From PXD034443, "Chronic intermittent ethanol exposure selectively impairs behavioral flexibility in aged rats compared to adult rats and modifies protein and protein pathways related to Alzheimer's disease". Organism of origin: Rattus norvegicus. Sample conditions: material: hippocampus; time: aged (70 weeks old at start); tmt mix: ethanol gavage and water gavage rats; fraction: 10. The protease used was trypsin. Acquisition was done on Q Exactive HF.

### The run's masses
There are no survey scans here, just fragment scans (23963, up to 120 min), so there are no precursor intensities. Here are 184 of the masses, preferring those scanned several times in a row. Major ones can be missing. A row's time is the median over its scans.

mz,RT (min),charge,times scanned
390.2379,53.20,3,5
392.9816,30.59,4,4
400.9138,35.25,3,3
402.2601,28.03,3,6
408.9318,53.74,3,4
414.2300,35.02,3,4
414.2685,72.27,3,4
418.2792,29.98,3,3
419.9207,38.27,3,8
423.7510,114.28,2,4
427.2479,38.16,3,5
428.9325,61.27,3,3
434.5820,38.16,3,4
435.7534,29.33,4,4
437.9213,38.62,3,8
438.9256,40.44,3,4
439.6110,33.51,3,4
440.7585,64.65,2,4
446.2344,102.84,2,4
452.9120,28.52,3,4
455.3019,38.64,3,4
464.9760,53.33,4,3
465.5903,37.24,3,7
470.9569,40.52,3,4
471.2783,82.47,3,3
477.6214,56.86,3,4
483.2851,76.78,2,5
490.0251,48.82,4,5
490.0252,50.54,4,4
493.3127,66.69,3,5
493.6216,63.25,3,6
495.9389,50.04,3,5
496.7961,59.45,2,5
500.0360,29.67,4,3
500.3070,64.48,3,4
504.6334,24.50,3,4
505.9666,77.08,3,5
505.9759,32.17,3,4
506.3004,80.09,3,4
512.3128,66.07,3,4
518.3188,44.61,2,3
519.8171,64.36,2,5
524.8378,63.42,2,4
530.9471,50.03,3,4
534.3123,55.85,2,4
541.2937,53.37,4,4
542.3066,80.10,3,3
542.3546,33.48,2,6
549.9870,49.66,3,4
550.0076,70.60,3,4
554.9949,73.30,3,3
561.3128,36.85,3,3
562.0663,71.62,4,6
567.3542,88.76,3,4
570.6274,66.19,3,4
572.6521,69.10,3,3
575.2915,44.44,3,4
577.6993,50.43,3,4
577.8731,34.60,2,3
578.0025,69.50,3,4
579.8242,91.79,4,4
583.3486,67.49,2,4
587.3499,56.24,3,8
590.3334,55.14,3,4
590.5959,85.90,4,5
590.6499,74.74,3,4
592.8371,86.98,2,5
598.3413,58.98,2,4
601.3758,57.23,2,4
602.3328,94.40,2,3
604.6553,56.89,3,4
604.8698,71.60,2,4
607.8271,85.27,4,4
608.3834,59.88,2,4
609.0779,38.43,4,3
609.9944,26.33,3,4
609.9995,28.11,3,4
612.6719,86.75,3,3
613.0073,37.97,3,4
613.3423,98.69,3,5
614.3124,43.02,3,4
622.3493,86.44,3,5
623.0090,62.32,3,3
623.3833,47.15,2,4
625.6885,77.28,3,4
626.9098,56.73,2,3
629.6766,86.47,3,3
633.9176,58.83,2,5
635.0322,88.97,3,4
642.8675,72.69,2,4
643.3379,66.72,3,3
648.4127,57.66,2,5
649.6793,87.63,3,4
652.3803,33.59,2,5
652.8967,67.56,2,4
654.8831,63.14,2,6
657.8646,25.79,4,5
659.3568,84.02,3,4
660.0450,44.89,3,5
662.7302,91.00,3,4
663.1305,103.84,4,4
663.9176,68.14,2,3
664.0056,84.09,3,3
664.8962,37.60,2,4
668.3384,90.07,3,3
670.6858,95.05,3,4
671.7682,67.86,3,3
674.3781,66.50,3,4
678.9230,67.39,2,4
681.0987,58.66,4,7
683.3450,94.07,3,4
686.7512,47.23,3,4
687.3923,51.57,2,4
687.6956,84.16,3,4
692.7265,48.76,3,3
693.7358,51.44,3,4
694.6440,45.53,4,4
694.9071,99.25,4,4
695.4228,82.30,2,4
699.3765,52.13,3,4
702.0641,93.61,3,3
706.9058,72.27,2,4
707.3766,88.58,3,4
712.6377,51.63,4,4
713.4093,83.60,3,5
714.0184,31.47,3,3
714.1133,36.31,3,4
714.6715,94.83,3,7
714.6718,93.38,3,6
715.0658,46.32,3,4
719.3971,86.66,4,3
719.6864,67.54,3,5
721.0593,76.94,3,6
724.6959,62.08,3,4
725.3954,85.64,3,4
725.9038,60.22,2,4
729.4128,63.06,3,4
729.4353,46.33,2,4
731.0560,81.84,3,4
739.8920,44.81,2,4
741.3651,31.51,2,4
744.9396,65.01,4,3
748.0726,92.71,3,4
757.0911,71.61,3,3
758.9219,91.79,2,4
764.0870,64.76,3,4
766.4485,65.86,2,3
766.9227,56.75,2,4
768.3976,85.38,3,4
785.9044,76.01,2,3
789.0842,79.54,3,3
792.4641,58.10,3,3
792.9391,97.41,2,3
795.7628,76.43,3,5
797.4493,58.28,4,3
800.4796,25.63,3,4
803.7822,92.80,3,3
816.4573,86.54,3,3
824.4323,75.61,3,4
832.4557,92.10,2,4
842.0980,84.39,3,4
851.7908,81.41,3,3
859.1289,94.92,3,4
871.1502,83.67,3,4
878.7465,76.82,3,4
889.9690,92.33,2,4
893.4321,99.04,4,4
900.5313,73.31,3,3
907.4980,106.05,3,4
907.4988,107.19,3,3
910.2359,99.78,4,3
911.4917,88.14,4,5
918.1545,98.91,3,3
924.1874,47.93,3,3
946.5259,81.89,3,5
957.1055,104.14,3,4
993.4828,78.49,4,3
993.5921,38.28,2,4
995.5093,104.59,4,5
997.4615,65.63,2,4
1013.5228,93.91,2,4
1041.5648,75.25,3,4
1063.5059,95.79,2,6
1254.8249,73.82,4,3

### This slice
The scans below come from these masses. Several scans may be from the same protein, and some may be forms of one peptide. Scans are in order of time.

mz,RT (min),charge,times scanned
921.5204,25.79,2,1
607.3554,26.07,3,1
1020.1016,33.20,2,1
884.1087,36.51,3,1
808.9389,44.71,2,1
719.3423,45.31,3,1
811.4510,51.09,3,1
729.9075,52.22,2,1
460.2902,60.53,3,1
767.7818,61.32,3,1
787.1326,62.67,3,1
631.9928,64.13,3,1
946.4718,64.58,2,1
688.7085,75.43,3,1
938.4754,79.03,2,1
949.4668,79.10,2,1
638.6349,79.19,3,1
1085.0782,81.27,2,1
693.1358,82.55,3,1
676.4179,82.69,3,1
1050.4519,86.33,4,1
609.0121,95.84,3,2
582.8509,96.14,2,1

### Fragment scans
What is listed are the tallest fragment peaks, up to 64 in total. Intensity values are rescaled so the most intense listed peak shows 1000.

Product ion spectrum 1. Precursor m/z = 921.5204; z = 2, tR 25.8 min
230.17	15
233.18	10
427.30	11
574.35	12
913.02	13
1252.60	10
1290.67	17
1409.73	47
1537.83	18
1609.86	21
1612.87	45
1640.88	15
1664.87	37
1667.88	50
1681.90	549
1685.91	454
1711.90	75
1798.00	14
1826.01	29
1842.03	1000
Proposed peptide: [TMTpro]-K[TMTpro]NQC[Carbamidomethyl]ETK[TMTpro] plus a sodium ion in place of a proton (+21.982 Da), site not determined
Match probability: 0.40
Protein: Prostaglandin-H2 D-isomerase (Ptgds, P22057), if the peptide is right
Peak labels:
m/z 913.02: prec-NH3²⁺
m/z 1290.67: b5
m/z 1842.03: prec

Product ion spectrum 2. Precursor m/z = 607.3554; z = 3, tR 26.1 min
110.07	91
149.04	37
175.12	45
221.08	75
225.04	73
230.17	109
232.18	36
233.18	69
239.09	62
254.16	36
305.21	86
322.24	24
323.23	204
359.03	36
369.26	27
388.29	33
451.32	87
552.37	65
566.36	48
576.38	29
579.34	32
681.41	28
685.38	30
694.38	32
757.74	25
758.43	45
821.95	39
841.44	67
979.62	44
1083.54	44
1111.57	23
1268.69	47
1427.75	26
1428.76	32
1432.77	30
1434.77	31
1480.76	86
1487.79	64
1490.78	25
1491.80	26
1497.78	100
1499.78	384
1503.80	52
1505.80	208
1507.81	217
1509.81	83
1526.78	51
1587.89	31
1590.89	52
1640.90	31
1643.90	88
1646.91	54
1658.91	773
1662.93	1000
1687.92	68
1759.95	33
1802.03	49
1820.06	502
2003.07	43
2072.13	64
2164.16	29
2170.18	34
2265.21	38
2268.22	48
Proposed peptide: [TMTpro]-K[TMTpro]NQC[Carbamidomethyl]ETK[TMTpro]
Match probability: 0.90
Protein: Prostaglandin-H2 D-isomerase (Ptgds, P22057)
Peak labels:
m/z 305.21: tag ion
m/z 369.26: b1²⁺
m/z 451.32: y1
m/z 552.37: y2
m/z 681.41: y3
m/z 685.38: b6²⁺
m/z 841.44: y4
m/z 979.62: b3
m/z 1083.54: y6
m/z 1268.69: b5
m/z 1820.06: prec

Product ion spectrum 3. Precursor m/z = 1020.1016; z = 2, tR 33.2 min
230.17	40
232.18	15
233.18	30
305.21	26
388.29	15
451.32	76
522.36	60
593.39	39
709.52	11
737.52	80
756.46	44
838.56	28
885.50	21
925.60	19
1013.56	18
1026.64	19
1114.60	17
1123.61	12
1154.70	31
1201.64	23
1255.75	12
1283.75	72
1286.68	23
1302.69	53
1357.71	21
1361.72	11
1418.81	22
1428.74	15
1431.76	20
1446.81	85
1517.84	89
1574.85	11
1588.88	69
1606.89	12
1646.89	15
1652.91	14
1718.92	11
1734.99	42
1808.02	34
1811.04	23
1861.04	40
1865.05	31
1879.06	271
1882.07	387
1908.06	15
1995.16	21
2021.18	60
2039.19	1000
Proposed peptide: [TMTpro]-K[TMTpro]TSTQEYAAK[TMTpro]
Match probability: 0.99
Protein: Calcium/calmodulin-dependent protein kinase type II subunit gamma (Camk2g, P11730)
Peak labels:
m/z 305.21: tag ion
m/z 451.32: y1
m/z 522.36: y2
m/z 593.39: y3
m/z 709.52: a1
m/z 737.52: b1
m/z 756.46: y4
m/z 838.56: b2
m/z 885.50: y5
m/z 925.60: b3
m/z 1013.56: y6
m/z 1026.64: b4
m/z 1114.60: y7
m/z 1154.70: b5
m/z 1201.64: y8
m/z 1255.75: a6
m/z 1283.75: b6
m/z 1302.69: y9
m/z 1418.81: a7
m/z 1446.81: b7
m/z 1517.84: b8
m/z 1588.88: b9
m/z 2039.19: prec

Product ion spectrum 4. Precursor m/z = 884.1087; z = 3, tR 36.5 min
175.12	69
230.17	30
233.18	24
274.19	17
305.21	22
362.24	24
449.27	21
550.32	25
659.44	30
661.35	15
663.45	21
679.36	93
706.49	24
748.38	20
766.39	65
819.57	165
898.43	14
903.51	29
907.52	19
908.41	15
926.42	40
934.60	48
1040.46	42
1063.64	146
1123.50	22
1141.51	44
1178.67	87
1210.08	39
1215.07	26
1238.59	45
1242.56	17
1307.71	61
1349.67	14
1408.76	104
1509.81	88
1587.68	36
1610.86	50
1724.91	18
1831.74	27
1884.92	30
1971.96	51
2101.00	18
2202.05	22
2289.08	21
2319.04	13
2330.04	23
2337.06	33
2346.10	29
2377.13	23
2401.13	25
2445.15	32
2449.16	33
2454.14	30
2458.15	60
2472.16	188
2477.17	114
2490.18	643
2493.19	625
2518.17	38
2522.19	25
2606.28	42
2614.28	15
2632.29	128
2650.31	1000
Proposed peptide: [TMTpro]-GSTESC[Carbamidomethyl]NTTTEDEDLK[TMTpro]VR
Match probability: 0.99
Protein: Calcium/calmodulin-dependent protein kinase type II subunit gamma (Camk2g, P11730)
Peak labels:
m/z 175.12: y1
m/z 274.19: y2
m/z 305.21: tag ion
m/z 362.24: b1
m/z 449.27: b2
m/z 550.32: b3
m/z 661.35: b4-H2O
m/z 679.36: b4
m/z 706.49: y3
m/z 748.38: b5-H2O
m/z 766.39: b5
m/z 819.57: y4
m/z 898.43: a6
m/z 908.41: b6-H2O
m/z 926.42: b6
m/z 934.60: y5
m/z 1040.46: b7
m/z 1063.64: y6
m/z 1123.50: b8-H2O
m/z 1141.51: b8
m/z 1178.67: y7
m/z 1242.56: b9
m/z 1307.71: y8
m/z 1408.76: y9
m/z 1509.81: y10
m/z 1587.68: b12
m/z 1610.86: y11
m/z 1724.91: y12
m/z 1831.74: b14
m/z 1884.92: y13
m/z 1971.96: y14
m/z 2101.00: y15
m/z 2202.05: y16
m/z 2289.08: y17
m/z 2377.13: b16
m/z 2650.31: prec

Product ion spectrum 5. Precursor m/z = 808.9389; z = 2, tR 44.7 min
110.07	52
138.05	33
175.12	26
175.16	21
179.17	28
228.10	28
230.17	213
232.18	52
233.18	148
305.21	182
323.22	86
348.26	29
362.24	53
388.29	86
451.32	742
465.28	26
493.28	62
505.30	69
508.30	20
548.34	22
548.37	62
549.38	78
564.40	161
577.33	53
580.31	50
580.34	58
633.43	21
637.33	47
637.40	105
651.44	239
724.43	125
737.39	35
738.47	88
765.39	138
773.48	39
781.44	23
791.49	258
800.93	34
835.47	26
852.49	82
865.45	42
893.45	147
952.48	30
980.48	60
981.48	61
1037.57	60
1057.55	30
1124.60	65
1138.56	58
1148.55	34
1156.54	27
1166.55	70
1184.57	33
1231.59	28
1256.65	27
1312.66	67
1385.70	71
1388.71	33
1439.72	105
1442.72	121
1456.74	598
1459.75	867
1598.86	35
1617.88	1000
Proposed peptide: [TMTpro]-GMSGQQSWK[TMTpro]
Match probability: 0.99
Protein: Protein transport protein sec16 (Sec16a, A0A8I5ZTA3)
Peak labels:
m/z 305.21: tag ion
m/z 362.24: b1
m/z 451.32: y1
m/z 465.28: a2
m/z 493.28: b2
m/z 580.31: b3
m/z 637.33: b4
m/z 637.40: y2
m/z 724.43: y3
m/z 737.39: a5
m/z 765.39: b5
m/z 835.47: y4-NH3
m/z 852.49: y4
m/z 865.45: a6
m/z 893.45: b6
m/z 952.48: a7
m/z 980.48: b7
m/z 981.48: b7 iso1
m/z 1037.57: y6
m/z 1124.60: y7
m/z 1138.56: a8
m/z 1148.55: b8-H2O
m/z 1166.55: b8

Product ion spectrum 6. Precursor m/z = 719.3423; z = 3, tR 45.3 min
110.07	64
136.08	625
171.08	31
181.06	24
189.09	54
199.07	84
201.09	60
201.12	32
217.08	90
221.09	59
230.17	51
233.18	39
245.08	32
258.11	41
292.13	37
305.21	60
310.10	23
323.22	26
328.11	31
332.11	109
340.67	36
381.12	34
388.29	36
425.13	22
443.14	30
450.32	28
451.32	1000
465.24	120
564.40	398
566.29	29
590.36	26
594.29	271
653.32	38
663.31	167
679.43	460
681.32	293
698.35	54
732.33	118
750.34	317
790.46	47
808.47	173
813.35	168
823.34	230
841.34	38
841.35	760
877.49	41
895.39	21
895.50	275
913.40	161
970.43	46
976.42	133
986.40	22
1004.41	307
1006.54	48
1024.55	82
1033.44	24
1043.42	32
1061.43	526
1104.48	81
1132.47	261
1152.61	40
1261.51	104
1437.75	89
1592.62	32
Proposed peptide: [TMTpro]-C[Carbamidomethyl]ESC[Carbamidomethyl]YGAESEDIK[TMTpro]
Match probability: 0.99
Protein: Endoplasmic reticulum-Golgi intermediate compartment protein (Ergic3, D3ZU83)
Peak labels:
m/z 136.08: imm. Y
m/z 189.09: int(ES-CO)
m/z 199.07: int(ES-H2O)
m/z 201.09: int(AE)
m/z 217.08: int(ES)
m/z 221.09: int(YG)
m/z 245.08: int(ED)
m/z 258.11: int(GAE)
m/z 292.13: int(YGA)
m/z 305.21: tag ion
m/z 332.11: int(SED)
m/z 381.12: int(C[Carbamidomethyl]YG)
m/z 451.32: y1
m/z 465.24: b1
m/z 564.40: y2
m/z 566.29: a2
m/z 594.29: b2
m/z 653.32: a3
m/z 663.31: b3-H2O
m/z 679.43: y3
m/z 681.32: b3
m/z 790.46: y4-H2O
m/z 808.47: y4
m/z 813.35: a4
m/z 823.34: b4-H2O
m/z 841.35: b4
m/z 877.49: y5-H2O
m/z 895.50: y5
m/z 976.42: a5
m/z 986.40: b5-H2O
m/z 1004.41: b5
m/z 1006.54: y6-H2O
m/z 1024.55: y6
m/z 1033.44: a6
m/z 1043.42: b6-H2O
m/z 1061.43: b6
m/z 1104.48: a7
m/z 1132.47: b7
m/z 1152.61: y8
m/z 1261.51: b8
m/z 1592.62: b11

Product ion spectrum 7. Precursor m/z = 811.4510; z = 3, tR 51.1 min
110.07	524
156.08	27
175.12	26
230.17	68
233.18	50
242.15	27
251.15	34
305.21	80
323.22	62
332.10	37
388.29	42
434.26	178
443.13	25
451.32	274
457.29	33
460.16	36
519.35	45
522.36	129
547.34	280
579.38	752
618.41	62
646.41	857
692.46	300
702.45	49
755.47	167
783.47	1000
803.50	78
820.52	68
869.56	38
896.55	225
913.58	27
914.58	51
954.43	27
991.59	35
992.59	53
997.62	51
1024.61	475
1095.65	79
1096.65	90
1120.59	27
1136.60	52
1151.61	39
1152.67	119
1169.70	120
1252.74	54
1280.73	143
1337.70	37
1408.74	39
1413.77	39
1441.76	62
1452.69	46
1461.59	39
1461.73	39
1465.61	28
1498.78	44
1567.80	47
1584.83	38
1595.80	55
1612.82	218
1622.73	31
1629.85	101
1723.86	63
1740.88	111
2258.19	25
Proposed peptide: [TMTpro]-EEGRSRTEYLSQLQK[TMTpro]
Match probability: 0.95
Protein: Nucleolar protein 1 (Nop2, D4ACW1)
Peak labels:
m/z 305.21: tag ion
m/z 434.26: b1
m/z 451.32: y1
m/z 579.38: y2
m/z 692.46: y3
m/z 803.50: y4-NH3
m/z 820.52: y4
m/z 1120.59: b7
m/z 1584.83: a11
m/z 1595.80: b11-NH3
m/z 1612.82: b11
m/z 1723.86: b12-NH3
m/z 1740.88: b12
Another precursor seems to contribute: [TMTpro]-EIVHIQAGQC[Carbamidomethyl]GNQIGAK[TMTpro], charge 3, m/z 811.12; its peaks: y2 522.36, b2 547.34, b3 646.41, b4 783.47, b5 896.55, y7 991.59, b6 1024.61, b7 1095.65, y8 1151.61, b8 1152.67, b9 1280.73

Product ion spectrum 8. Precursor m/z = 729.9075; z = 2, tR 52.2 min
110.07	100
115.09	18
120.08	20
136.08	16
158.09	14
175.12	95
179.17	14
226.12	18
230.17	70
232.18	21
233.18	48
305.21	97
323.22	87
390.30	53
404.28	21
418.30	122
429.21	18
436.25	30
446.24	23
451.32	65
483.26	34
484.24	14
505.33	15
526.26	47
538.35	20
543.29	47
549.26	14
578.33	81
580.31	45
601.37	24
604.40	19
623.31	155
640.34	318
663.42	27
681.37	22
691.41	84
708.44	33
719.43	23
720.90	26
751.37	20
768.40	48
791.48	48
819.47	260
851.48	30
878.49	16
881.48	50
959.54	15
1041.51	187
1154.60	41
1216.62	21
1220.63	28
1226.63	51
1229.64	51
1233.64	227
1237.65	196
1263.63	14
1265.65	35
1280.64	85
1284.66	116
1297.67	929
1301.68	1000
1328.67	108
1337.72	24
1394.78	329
Proposed peptide: [TMTpro]-IC[Carbamidomethyl]LQPPPSSR
Match probability: 0.99
Protein: Valine--tRNA ligase (Vars1, Q04462)
Peak labels:
m/z 158.09: y1-NH3
m/z 175.12: y1
m/z 305.21: tag ion
m/z 390.30: a1
m/z 418.30: b1
m/z 429.21: y4-NH3
m/z 436.25: int(LQPP)
m/z 446.24: y4
m/z 526.26: y5-NH3
m/z 543.29: y5
m/z 578.33: b2
m/z 623.31: y6-NH3
m/z 640.34: y6
m/z 663.42: a3
m/z 691.41: b3
m/z 720.90: prec-H2O²⁺
m/z 751.37: y7-NH3
m/z 768.40: y7
m/z 791.48: a4
m/z 819.47: b4
m/z 881.48: y8
m/z 1041.51: y9

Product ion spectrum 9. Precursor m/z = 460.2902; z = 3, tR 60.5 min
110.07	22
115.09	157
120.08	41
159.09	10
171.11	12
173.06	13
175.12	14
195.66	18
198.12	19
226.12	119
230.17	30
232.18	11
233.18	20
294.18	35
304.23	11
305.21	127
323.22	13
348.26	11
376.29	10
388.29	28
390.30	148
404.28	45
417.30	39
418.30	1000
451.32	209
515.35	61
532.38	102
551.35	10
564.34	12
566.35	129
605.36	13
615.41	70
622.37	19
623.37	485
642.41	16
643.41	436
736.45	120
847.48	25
Proposed peptide: [TMTpro]-IPQIGDK[TMTpro]
Match probability: 0.99
Protein: DNA-directed RNA polymerase subunit beta (Polr2b, A6JCV0)
Peak labels:
m/z 171.11: int(IG)
m/z 173.06: int(GD)
m/z 198.12: int(PQ-CO)
m/z 226.12: int(PQ)
m/z 305.21: tag ion
m/z 390.30: a1
m/z 418.30: b1
m/z 451.32: y1
m/z 515.35: b2
m/z 566.35: y2
m/z 605.36: y3-H2O
m/z 615.41: a3
m/z 623.37: y3
m/z 643.41: b3
m/z 736.45: y4
m/z 847.48: y5-NH3

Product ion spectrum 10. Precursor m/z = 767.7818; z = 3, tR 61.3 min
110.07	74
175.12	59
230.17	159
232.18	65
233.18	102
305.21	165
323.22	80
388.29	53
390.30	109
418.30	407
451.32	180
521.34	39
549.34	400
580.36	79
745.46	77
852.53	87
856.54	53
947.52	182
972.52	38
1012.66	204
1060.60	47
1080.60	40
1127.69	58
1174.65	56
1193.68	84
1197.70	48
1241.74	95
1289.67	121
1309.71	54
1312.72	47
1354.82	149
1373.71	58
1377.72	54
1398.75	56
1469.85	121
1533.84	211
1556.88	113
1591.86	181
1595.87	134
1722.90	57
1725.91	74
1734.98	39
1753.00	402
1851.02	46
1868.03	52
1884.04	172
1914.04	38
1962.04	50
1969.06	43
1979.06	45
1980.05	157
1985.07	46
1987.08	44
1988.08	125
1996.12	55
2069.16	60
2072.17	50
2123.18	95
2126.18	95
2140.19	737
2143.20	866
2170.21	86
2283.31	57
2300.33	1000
Proposed peptide: [TMTpro]-LMPVSDINDK[TMTpro]EK[TMTpro]
Match probability: 0.99
Protein: Amidophosphoribosyltransferase (Ppat, P35433)
Peak labels:
m/z 305.21: tag ion
m/z 390.30: a1
m/z 418.30: b1
m/z 451.32: y1
m/z 521.34: a2
m/z 549.34: b2
m/z 580.36: y2
m/z 745.46: b4
m/z 947.52: b6
m/z 1012.66: y3
m/z 1060.60: b7
m/z 1127.69: y4
m/z 1174.65: b8
m/z 1241.74: y5
m/z 1289.67: b9
m/z 1354.82: y6
m/z 1469.85: y7
m/z 1556.88: y8
m/z 1734.98: y10-H2O
m/z 1753.00: y10
m/z 1851.02: b11
m/z 1884.04: y11

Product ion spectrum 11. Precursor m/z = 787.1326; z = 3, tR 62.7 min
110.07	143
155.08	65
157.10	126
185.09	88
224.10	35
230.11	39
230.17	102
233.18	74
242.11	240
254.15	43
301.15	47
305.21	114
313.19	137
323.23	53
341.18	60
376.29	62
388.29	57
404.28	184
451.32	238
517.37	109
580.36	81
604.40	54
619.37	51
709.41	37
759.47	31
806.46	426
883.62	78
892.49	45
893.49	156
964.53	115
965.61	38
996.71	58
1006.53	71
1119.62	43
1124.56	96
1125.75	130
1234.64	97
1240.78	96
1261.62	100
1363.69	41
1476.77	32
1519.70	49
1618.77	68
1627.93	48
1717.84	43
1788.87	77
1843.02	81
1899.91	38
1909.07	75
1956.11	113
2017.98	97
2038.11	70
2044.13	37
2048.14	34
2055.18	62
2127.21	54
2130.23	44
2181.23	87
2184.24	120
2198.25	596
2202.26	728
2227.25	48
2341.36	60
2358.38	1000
Proposed peptide: [TMTpro]-VLSQC[Carbamidomethyl]NIDELK[TMTpro]K[TMTpro]
Match probability: 0.99
Protein: Kinase D-interacting substrate of 220 kDa (Kidins220, Q9EQG6)
Peak labels:
m/z 305.21: tag ion
m/z 376.29: a1
m/z 404.28: b1
m/z 451.32: y1
m/z 517.37: b2
m/z 604.40: b3
m/z 883.62: y2
m/z 892.49: b5
m/z 996.71: y3
m/z 1006.53: b6
m/z 1119.62: b7
m/z 1125.75: y4
m/z 1234.64: b8
m/z 1240.78: y5
m/z 1363.69: b9
m/z 1476.77: b10
m/z 1627.93: y8
m/z 1843.02: y10
m/z 1909.07: b11
m/z 1956.11: y11

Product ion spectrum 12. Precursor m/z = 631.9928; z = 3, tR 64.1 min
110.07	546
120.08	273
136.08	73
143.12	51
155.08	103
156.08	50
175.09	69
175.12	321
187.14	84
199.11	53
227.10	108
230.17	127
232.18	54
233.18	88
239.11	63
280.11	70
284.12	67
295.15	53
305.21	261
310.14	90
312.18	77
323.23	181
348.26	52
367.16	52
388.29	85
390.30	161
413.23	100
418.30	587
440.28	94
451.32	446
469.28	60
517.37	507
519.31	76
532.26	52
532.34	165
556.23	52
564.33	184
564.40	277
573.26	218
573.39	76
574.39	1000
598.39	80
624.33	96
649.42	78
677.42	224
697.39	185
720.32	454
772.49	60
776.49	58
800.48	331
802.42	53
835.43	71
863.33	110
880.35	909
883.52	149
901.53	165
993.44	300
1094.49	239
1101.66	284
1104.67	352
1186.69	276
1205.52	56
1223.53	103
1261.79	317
Proposed peptide: [TMTpro]-LVGPETLC[Carbamidomethyl]FC[Carbamidomethyl]THR
Match probability: 0.99
Protein: Protein FAM221A (Fam221a, Q4V8D7)
Peak labels:
m/z 110.07: imm. H
m/z 120.08: imm. F
m/z 155.08: int(GP)
m/z 175.12: y1
m/z 199.11: int(PE-CO)
m/z 227.10: int(PE)
m/z 239.11: int(TH)
m/z 284.12: int(GPE)
m/z 295.15: y2-NH3
m/z 305.21: tag ion
m/z 312.18: y2
m/z 390.30: a1
m/z 413.23: y3
m/z 418.30: b1
m/z 517.37: b2
m/z 556.23: y4-NH3
m/z 573.26: y4
m/z 574.39: b3
m/z 720.32: y5
m/z 772.49: a5
m/z 800.48: b5
m/z 863.33: y6-NH3
m/z 880.35: y6
m/z 883.52: b6-H2O
m/z 901.53: b6
m/z 993.44: y7
m/z 1094.49: y8
m/z 1205.52: y9-H2O
m/z 1223.53: y9

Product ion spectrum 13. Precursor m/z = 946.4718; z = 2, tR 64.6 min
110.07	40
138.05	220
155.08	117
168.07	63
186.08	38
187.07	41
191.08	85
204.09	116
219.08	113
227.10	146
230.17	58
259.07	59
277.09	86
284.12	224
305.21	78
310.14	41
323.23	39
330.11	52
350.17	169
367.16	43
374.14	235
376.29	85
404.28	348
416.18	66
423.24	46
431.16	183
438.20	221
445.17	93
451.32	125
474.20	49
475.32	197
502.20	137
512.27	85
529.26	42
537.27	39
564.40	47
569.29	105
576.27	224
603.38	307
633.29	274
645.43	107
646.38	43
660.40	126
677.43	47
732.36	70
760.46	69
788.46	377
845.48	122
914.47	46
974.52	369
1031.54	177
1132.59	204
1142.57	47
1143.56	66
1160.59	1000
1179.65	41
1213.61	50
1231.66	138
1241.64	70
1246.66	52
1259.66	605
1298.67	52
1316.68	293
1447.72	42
Proposed peptide: [TMTpro]-VAQGQGEGEVGPEM[Oxidation]AL
Match probability: 0.99
Protein: NADH dehydrogenase [ubiquinone] 1 beta subcomplex subunit 7 (Ndufb7, D3ZLT1)
Peak labels:
m/z 155.08: int(GP)
m/z 187.07: int(GE)
m/z 191.08: int(M[Oxidation]A-CO)
m/z 219.08: int(M[Oxidation]A)
m/z 227.10: int(PE)
m/z 259.07: int(EM[Oxidation]-H2O)
m/z 277.09: int(EM[Oxidation])
m/z 284.12: int(GPE)
m/z 305.21: tag ion
m/z 350.17: y3
m/z 374.14: int(PEM[Oxidation])
m/z 376.29: a1
m/z 404.28: b1
m/z 431.16: int(GPEM[Oxidation])
m/z 445.17: int(PEM[Oxidation]A)
m/z 475.32: b2
m/z 512.27: y5-CH4SO
m/z 569.29: y6-CH4SO
m/z 576.27: y5
m/z 603.38: b3
m/z 633.29: y6
m/z 660.40: b4
m/z 732.36: y7
m/z 760.46: a5
m/z 788.46: b5
m/z 845.48: b6
m/z 914.47: prec-CH4SO²⁺
m/z 974.52: b7
m/z 1031.54: b8
m/z 1132.59: a9
m/z 1142.57: b9-H2O
m/z 1143.56: b9-NH3
m/z 1160.59: b9
m/z 1231.66: a10
m/z 1241.64: b10-H2O
m/z 1259.66: b10
m/z 1298.67: b11-H2O
m/z 1316.68: b11

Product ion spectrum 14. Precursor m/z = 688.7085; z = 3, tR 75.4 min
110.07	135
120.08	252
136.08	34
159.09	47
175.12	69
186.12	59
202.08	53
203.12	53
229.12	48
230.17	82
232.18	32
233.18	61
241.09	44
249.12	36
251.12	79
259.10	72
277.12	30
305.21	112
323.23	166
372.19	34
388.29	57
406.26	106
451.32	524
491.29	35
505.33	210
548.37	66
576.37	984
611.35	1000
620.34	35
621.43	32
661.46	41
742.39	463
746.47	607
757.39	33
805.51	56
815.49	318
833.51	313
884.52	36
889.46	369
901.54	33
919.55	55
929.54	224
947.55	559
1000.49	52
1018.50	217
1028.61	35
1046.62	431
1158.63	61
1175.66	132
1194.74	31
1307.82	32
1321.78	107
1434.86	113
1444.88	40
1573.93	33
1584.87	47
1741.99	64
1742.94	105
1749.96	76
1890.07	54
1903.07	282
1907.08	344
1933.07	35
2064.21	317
Proposed peptide: [TMTpro]-TVALGSNVEFMC[Carbamidomethyl]K[TMTpro]
Match probability: 0.99
Protein: Fibroblast growth factor receptor 1 (Fgfr1, Q04589)
Peak labels:
m/z 120.08: imm. F
m/z 202.08: int(SN)
m/z 229.12: int(VE)
m/z 241.09: int(GSN-H2O)
m/z 249.12: int(EF-CO)
m/z 259.10: int(GSN)
m/z 277.12: int(EF)
m/z 305.21: tag ion
m/z 372.19: int(LGSN)
m/z 406.26: b1
m/z 451.32: y1
m/z 505.33: b2
m/z 548.37: a3
m/z 576.37: b3
m/z 611.35: y2
m/z 742.39: y3
m/z 746.47: b5
m/z 805.51: a6
m/z 815.49: b6-H2O
m/z 833.51: b6
m/z 889.46: y4
m/z 919.55: a7
m/z 929.54: b7-H2O
m/z 947.55: b7
m/z 1000.49: y5-H2O
m/z 1018.50: y5
m/z 1028.61: b8-H2O
m/z 1046.62: b8
m/z 1158.63: b9-NH3
m/z 1175.66: b9

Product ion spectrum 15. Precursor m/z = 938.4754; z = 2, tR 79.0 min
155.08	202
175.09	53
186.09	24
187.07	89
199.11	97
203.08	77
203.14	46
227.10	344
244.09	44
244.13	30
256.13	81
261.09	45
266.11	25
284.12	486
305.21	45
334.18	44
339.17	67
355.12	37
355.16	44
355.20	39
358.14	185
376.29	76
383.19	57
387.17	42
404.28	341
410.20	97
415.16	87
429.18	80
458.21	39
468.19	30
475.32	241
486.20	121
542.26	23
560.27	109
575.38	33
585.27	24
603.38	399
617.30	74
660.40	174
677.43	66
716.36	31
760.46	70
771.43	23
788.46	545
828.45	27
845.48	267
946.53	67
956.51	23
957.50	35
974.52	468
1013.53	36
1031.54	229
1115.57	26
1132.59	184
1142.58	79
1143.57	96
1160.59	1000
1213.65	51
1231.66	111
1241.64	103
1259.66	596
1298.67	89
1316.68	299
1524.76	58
Compared with scan 13, the neutral mass is about 15.99 Da lighter. The peaks in common include scan 13's b4, b5, b6, b7, b8, b9, b10 and b11. Moved by the same mass: that scan's y3 to 334.18, y5 to 560.27, y6 to 617.30, y7 to 716.36.
Proposed peptide: [TMTpro]-VAQGQGEGEVGPEMAL
Match probability: 0.99
Protein: NADH dehydrogenase [ubiquinone] 1 beta subcomplex subunit 7 (Ndufb7, D3ZLT1)
Peak labels:
m/z 155.08: int(GP)
m/z 175.09: int(MA-CO)
m/z 186.09: int(QG)
m/z 187.07: int(GE)
m/z 199.11: int(PE-CO)
m/z 203.08: int(MA)
m/z 203.14: y2
m/z 227.10: int(PE)
m/z 244.09: int(GEG)
m/z 261.09: int(EM)
m/z 266.11: int(GPE-H2O)
m/z 284.12: int(GPE)
m/z 305.21: tag ion
m/z 334.18: y3
m/z 358.14: int(PEM)
m/z 376.29: a1
m/z 383.19: int(EVGP)
m/z 404.28: b1
m/z 415.16: int(GPEM)
m/z 429.18: int(PEMA)
m/z 475.32: b2
m/z 542.26: y5-H2O
m/z 560.27: y5
m/z 575.38: a3
m/z 603.38: b3
m/z 617.30: y6
m/z 660.40: b4
m/z 716.36: y7
m/z 760.46: a5
m/z 771.43: b5-NH3
m/z 788.46: b5
m/z 828.45: b6-NH3
m/z 845.48: b6
m/z 946.53: a7
m/z 956.51: b7-H2O
m/z 957.50: b7-NH3
m/z 974.52: b7
m/z 1013.53: b8-H2O
m/z 1031.54: b8
m/z 1132.59: a9
m/z 1142.58: b9-H2O
m/z 1143.57: b9-NH3
m/z 1160.59: b9
m/z 1231.66: a10
m/z 1241.64: b10-H2O
m/z 1259.66: b10
m/z 1298.67: b11-H2O
m/z 1316.68: b11
m/z 1524.76: b13-H2O

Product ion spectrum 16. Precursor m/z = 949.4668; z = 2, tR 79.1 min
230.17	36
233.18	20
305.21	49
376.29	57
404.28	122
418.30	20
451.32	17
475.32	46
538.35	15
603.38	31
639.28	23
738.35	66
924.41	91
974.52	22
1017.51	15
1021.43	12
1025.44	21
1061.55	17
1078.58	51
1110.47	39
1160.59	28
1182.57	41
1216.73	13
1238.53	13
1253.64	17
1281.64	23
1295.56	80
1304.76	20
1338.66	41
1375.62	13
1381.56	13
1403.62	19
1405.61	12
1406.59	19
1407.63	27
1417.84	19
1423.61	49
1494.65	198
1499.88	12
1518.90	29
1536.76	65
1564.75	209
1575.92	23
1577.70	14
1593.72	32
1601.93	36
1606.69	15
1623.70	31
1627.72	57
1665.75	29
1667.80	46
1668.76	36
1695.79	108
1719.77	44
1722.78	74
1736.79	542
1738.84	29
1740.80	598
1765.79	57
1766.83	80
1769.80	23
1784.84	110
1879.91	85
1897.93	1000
Relative to scan 15, the neutral mass is about 21.98 Da heavier. The peaks in common include scan 15's b1, b2, b3, b7 and b9. Shifted by that mass: scan 15's y6 to 639.28, y7 to 738.35.
Proposed peptide: [TMTpro]-VAQGQGEGEVGPEMAL with a sodium ion in place of a proton (+21.982 Da) (unlocalised)
Match probability: 0.90
Protein: NADH dehydrogenase [ubiquinone] 1 beta subcomplex subunit 7 (Ndufb7, D3ZLT1)
Peak labels:
m/z 305.21: tag ion
m/z 376.29: a1
m/z 404.28: b1
m/z 475.32: b2
m/z 603.38: b3
m/z 639.28: y6
m/z 738.35: y7
m/z 924.41: y9
m/z 974.52: b7
m/z 1110.47: y11
m/z 1160.59: b9
m/z 1238.53: y12
m/z 1295.56: y13
m/z 1405.61: y14-H2O
m/z 1406.59: y14-NH3
m/z 1423.61: y14
m/z 1494.65: y15
m/z 1536.76: a13
m/z 1564.75: b13
m/z 1667.80: a14
m/z 1695.79: b14
m/z 1738.84: a15
m/z 1766.83: b15
m/z 1897.93: prec

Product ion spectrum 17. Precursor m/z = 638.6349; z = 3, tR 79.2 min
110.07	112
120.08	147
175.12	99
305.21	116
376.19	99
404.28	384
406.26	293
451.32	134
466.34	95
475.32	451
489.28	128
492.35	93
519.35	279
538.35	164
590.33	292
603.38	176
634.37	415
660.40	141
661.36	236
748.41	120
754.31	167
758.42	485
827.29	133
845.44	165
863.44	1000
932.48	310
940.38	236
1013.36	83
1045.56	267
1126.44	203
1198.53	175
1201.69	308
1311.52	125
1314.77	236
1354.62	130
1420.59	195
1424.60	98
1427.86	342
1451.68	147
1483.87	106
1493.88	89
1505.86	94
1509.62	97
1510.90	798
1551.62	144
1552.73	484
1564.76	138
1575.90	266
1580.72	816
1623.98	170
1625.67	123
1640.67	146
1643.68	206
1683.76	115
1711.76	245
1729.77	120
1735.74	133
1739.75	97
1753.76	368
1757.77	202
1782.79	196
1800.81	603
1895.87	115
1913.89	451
Against scan 15, this peptide measures about 37.95 Da heavier. Recurring here: that scan's b1, b2, b3 and b4. Moved by the same mass: scan 15's b9 to 1198.53, b11 to 1354.62.
Proposed peptide: [TMTpro]-VAQGQGEGEVGPEMAL with a calcium ion in place of two protons (+37.947 Da) (unlocalised)
Match probability: 0.90
Protein: NADH dehydrogenase [ubiquinone] 1 beta subcomplex subunit 7 (Ndufb7, D3ZLT1)
Peak labels:
m/z 305.21: tag ion
m/z 404.28: b1
m/z 475.32: b2
m/z 603.38: b3
m/z 660.40: b4
m/z 940.38: y9
m/z 1126.44: y11
m/z 1198.53: b9
m/z 1311.52: y13
m/z 1354.62: b11
m/z 1451.68: b12
m/z 1552.73: a13
m/z 1580.72: b13
m/z 1683.76: a14
m/z 1711.76: b14
m/z 1782.79: b15
m/z 1913.89: prec

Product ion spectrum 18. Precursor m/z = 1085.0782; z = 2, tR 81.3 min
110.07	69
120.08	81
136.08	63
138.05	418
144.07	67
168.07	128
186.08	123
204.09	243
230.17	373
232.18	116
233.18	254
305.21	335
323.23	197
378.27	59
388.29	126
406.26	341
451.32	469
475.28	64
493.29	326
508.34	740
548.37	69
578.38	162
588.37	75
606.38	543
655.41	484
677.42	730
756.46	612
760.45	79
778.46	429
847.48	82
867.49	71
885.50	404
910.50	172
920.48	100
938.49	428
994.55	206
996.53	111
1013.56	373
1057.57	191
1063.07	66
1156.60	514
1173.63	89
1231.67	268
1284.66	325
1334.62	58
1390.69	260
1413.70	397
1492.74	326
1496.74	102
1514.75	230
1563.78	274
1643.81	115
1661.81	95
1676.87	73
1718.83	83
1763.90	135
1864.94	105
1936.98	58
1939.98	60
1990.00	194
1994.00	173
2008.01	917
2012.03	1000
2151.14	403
Proposed peptide: [TMTpro]-TSLATC[Carbamidomethyl]FAQETFGK[TMTpro]
Match probability: 0.99
Protein: Ras-related protein Rab-28 (Rab28, P51158)
Peak labels:
m/z 120.08: imm. F
m/z 305.21: tag ion
m/z 378.27: a1
m/z 406.26: b1
m/z 451.32: y1
m/z 475.28: b2-H2O
m/z 493.29: b2
m/z 508.34: y2
m/z 578.38: a3
m/z 588.37: b3-H2O
m/z 606.38: b3
m/z 655.41: y3
m/z 677.42: b4
m/z 756.46: y4
m/z 760.45: b5-H2O
m/z 778.46: b5
m/z 867.49: y5-H2O
m/z 885.50: y5
m/z 910.50: a6
m/z 920.48: b6-H2O
m/z 938.49: b6
m/z 996.53: y6-NH3
m/z 1013.56: y6
m/z 1156.60: b8
m/z 1231.67: y8
m/z 1284.66: b9
m/z 1413.70: b10
m/z 1492.74: y10
m/z 1496.74: b11-H2O
m/z 1514.75: b11
m/z 1563.78: y11
m/z 1643.81: b12-H2O
m/z 1661.81: b12
m/z 1676.87: y12
m/z 1718.83: b13
m/z 1763.90: y13

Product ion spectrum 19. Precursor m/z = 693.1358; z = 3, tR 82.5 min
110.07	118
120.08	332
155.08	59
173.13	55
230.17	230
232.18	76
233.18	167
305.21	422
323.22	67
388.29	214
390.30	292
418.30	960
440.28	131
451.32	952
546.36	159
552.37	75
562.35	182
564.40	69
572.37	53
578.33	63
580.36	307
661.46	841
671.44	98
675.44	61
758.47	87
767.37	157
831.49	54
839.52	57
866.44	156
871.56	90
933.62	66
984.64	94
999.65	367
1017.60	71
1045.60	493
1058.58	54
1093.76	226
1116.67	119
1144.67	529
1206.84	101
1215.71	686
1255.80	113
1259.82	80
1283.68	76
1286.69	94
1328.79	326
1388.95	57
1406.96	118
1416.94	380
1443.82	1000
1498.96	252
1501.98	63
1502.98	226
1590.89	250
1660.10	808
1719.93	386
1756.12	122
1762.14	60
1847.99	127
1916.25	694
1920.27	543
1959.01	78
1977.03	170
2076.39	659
Proposed peptide: [TMTpro]-LPGVSLLK[TMTpro]PLK[TMTpro]
Match probability: 0.99
Protein: Ceramide glucosyltransferase (Ugcg, Q9R0E0)
Peak labels:
m/z 305.21: tag ion
m/z 390.30: a1
m/z 418.30: b1
m/z 451.32: y1
m/z 564.40: y2
m/z 572.37: b3
m/z 661.46: y3
m/z 671.44: b4
m/z 758.47: b5
m/z 871.56: b6
m/z 984.64: b7
m/z 1093.76: y4
m/z 1206.84: y5
m/z 1388.95: y7-H2O
m/z 1406.96: y7
m/z 1416.94: b8
m/z 1660.10: y10

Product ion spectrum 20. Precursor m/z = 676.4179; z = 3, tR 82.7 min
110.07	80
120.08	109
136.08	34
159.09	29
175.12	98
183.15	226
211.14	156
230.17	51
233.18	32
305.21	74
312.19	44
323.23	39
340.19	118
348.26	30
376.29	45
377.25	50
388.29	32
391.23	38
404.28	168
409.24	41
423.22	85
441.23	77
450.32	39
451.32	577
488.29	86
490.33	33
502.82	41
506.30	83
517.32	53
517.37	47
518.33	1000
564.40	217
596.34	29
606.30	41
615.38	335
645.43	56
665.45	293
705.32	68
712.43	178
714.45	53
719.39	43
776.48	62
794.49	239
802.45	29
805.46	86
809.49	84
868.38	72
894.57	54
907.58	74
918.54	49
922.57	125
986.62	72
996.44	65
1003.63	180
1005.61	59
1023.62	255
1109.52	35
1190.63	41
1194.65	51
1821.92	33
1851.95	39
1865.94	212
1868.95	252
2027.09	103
Proposed peptide: [TMTpro]-VNPPPITPLETIK[TMTpro]
Match probability: 0.99
Protein: Early growth response protein 3 (Egr3, P43301)
Peak labels:
m/z 183.15: int(PI-CO)
m/z 211.14: int(PI)
m/z 305.21: tag ion
m/z 312.19: int(PIT)
m/z 340.19: int(PLE)
m/z 376.29: a1
m/z 404.28: b1
m/z 409.24: int(PPIT)
m/z 441.23: int(TPLE)
m/z 451.32: y1
m/z 490.33: a2
m/z 502.82: y6²⁺
m/z 506.30: int(PPPIT)
m/z 518.33: b2
m/z 564.40: y2
m/z 615.38: b3
m/z 665.45: y3
m/z 712.43: b4
m/z 776.48: y4-H2O
m/z 794.49: y4
m/z 809.49: b5
m/z 894.57: a6
m/z 907.58: y5
m/z 922.57: b6
m/z 986.62: y6-H2O
m/z 1005.61: b7-H2O
m/z 1023.62: b7

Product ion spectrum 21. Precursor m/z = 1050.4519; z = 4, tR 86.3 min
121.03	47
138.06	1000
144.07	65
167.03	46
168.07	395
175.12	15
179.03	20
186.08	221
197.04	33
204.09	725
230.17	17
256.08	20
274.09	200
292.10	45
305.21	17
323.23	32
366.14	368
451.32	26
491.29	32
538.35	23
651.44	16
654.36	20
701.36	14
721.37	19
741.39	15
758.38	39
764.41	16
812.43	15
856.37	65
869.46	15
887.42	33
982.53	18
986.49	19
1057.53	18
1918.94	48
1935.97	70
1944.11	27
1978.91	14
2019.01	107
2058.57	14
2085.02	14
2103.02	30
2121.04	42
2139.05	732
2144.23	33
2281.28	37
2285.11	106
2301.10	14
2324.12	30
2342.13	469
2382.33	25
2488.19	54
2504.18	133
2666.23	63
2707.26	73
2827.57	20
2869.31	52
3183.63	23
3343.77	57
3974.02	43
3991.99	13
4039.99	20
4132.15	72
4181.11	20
Proposed peptide: [TMTpro]-WYSAGLASN[Glycan:HexNAc5Hex5Fuc1NeuAc1]SSWFR
Match probability: 0.90
Protein: Prostaglandin-H2 D-isomerase (Ptgds, P22057)
Peak labels:
m/z 138.06: oxonium HexNAc fragment
m/z 144.07: oxonium HexNAc fragment
m/z 168.07: oxonium HexNAc-2H2O
m/z 175.12: y1
m/z 186.08: oxonium HexNAc-H2O
m/z 204.09: oxonium HexNAc
m/z 274.09: oxonium NeuAc-H2O
m/z 292.10: oxonium NeuAc
m/z 305.21: tag ion
m/z 366.14: oxonium HexHexNAc
m/z 491.29: b1
m/z 654.36: b2
m/z 741.39: b3
m/z 812.43: b4
m/z 869.46: b5
m/z 982.53: b6
m/z 1935.97: Y0
m/z 2139.05: Y1
m/z 2285.11: Y1+Fuc
m/z 2342.13: Y2
m/z 2488.19: Y2+Fuc
m/z 2504.18: Y3
m/z 2666.23: Y4

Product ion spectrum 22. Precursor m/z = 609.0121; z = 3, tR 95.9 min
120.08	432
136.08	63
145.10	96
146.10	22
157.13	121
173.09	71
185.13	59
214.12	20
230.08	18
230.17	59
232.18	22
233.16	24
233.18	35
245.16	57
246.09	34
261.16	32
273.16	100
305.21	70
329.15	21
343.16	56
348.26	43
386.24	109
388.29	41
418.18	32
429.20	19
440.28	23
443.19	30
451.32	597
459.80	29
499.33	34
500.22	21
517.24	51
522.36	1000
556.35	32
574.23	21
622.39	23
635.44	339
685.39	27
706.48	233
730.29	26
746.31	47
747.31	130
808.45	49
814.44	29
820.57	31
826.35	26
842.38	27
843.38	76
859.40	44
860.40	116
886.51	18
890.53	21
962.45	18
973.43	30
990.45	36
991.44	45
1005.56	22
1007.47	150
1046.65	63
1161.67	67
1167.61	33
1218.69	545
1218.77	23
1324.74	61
Proposed peptide: TAMNVNDLFLAIAK[TMTpro]
Match probability: 0.99
Protein: small monomeric GTPase (Rab5b, F7F3T1)
Peak labels:
m/z 120.08: imm. F
m/z 145.10: a2
m/z 157.13: int(LA-CO)
m/z 173.09: b2
m/z 185.13: int(LA)
m/z 214.12: int(NV)
m/z 230.08: int(ND)
m/z 233.16: int(LF-CO)
m/z 246.09: int(MN)
m/z 261.16: int(LF)
m/z 305.21: tag ion
m/z 329.15: int(VND)
m/z 343.16: int(NDL)
m/z 418.18: b4
m/z 443.19: int(NVND)
m/z 451.32: y1
m/z 500.22: b5-NH3
m/z 517.24: b5
m/z 522.36: y2
m/z 635.44: y3
m/z 706.48: y4
m/z 746.31: b7
m/z 859.40: b8

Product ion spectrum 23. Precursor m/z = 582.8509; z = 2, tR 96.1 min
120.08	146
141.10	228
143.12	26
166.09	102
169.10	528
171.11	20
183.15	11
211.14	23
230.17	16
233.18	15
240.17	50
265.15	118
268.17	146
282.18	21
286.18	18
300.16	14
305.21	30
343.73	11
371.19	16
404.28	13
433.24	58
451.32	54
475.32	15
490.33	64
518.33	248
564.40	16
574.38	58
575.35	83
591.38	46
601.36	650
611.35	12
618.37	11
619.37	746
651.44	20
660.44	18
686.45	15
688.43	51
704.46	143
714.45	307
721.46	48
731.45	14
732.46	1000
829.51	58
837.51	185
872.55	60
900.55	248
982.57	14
Proposed peptide: [TMTpro]-NVTLPAVF
Match probability: 0.98
Protein: Large ribosomal subunit protein uL4 (Rpl4, P50878)
Peak labels:
m/z 120.08: imm. F
m/z 141.10: int(PA-CO)
m/z 143.12: int(AV-CO)
m/z 166.09: y1
m/z 169.10: int(PA)
m/z 171.11: int(AV)
m/z 183.15: int(LP-CO)
m/z 211.14: int(LP)
m/z 265.15: y2
m/z 268.17: int(PAV)
m/z 282.18: int(LPA)
m/z 305.21: tag ion
m/z 433.24: y4
m/z 490.33: a2
m/z 518.33: b2
m/z 591.38: a3
m/z 601.36: b3-H2O
m/z 619.37: b3
m/z 704.46: a4
m/z 714.45: b4-H2O
m/z 732.46: b4
m/z 829.51: b5
m/z 872.55: a6
m/z 900.55: b6

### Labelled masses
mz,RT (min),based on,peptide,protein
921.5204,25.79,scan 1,"[TMTpro]-K[TMTpro]NQC[Carbamidomethyl]ETK[TMTpro] plus a sodium ion in place of a proton (+21.982 Da), site not determined (only a guess)","Ptgds, if the peptide is right"
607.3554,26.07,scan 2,[TMTpro]-K[TMTpro]NQC[Carbamidomethyl]ETK[TMTpro],Ptgds
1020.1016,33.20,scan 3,[TMTpro]-K[TMTpro]TSTQEYAAK[TMTpro],Camk2g
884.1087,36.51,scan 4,[TMTpro]-GSTESC[Carbamidomethyl]NTTTEDEDLK[TMTpro]VR,Camk2g
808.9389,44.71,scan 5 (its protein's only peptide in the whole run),[TMTpro]-GMSGQQSWK[TMTpro],Sec16a (rests on one peptide)
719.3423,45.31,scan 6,[TMTpro]-C[Carbamidomethyl]ESC[Carbamidomethyl]YGAESEDIK[TMTpro],Ergic3
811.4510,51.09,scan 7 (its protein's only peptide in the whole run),[TMTpro]-EEGRSRTEYLSQLQK[TMTpro],Nop2 (rests on one peptide)
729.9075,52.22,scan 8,[TMTpro]-IC[Carbamidomethyl]LQPPPSSR,Vars1
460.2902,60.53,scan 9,[TMTpro]-IPQIGDK[TMTpro],Polr2b
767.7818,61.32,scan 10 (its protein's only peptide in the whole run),[TMTpro]-LMPVSDINDK[TMTpro]EK[TMTpro],Ppat (rests on one peptide)
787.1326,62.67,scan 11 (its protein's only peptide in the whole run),[TMTpro]-VLSQC[Carbamidomethyl]NIDELK[TMTpro]K[TMTpro],Kidins220 (rests on one peptide)
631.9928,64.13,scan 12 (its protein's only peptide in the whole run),[TMTpro]-LVGPETLC[Carbamidomethyl]FC[Carbamidomethyl]THR,Fam221a (rests on one peptide)
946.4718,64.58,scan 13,[TMTpro]-VAQGQGEGEVGPEM[Oxidation]AL,Ndufb7
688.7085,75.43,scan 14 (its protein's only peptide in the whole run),[TMTpro]-TVALGSNVEFMC[Carbamidomethyl]K[TMTpro],Fgfr1 (rests on one peptide)
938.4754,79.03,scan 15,[TMTpro]-VAQGQGEGEVGPEMAL,Ndufb7
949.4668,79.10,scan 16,[TMTpro]-VAQGQGEGEVGPEMAL with a sodium ion in place of a proton (+21.982 Da); the site is not settled,Ndufb7
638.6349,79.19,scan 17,"[TMTpro]-VAQGQGEGEVGPEMAL and a calcium ion in place of two protons (+37.947 Da), position not fixed by the fragments",Ndufb7
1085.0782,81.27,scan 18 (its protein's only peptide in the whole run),[TMTpro]-TSLATC[Carbamidomethyl]FAQETFGK[TMTpro],Rab28 (rests on one peptide)
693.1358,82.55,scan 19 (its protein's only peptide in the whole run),[TMTpro]-LPGVSLLK[TMTpro]PLK[TMTpro],Ugcg (rests on one peptide)
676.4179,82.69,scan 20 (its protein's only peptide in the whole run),[TMTpro]-VNPPPITPLETIK[TMTpro],Egr3 (rests on one peptide)
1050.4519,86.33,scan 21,[TMTpro]-WYSAGLASN[Glycan:HexNAc5Hex5Fuc1NeuAc1]SSWFR,Ptgds
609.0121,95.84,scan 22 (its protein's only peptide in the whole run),TAMNVNDLFLAIAK[TMTpro],Rab5b (rests on one peptide)
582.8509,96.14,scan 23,[TMTpro]-NVTLPAVF,Rpl4

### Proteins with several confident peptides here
- Scans 2 and 21: 2 peptides of Prostaglandin-H2 D-isomerase (Ptgds, P22057). These scans cover residues 43-56 and 86-92 of its 189 residues. Scan 1 may belong here too.
- Scans 3 and 4: 2 peptides of Calcium/calmodulin-dependent protein kinase type II subunit gamma (Camk2g, P11730). These scans cover residues 34-43 and 378-395 of its 527 residues.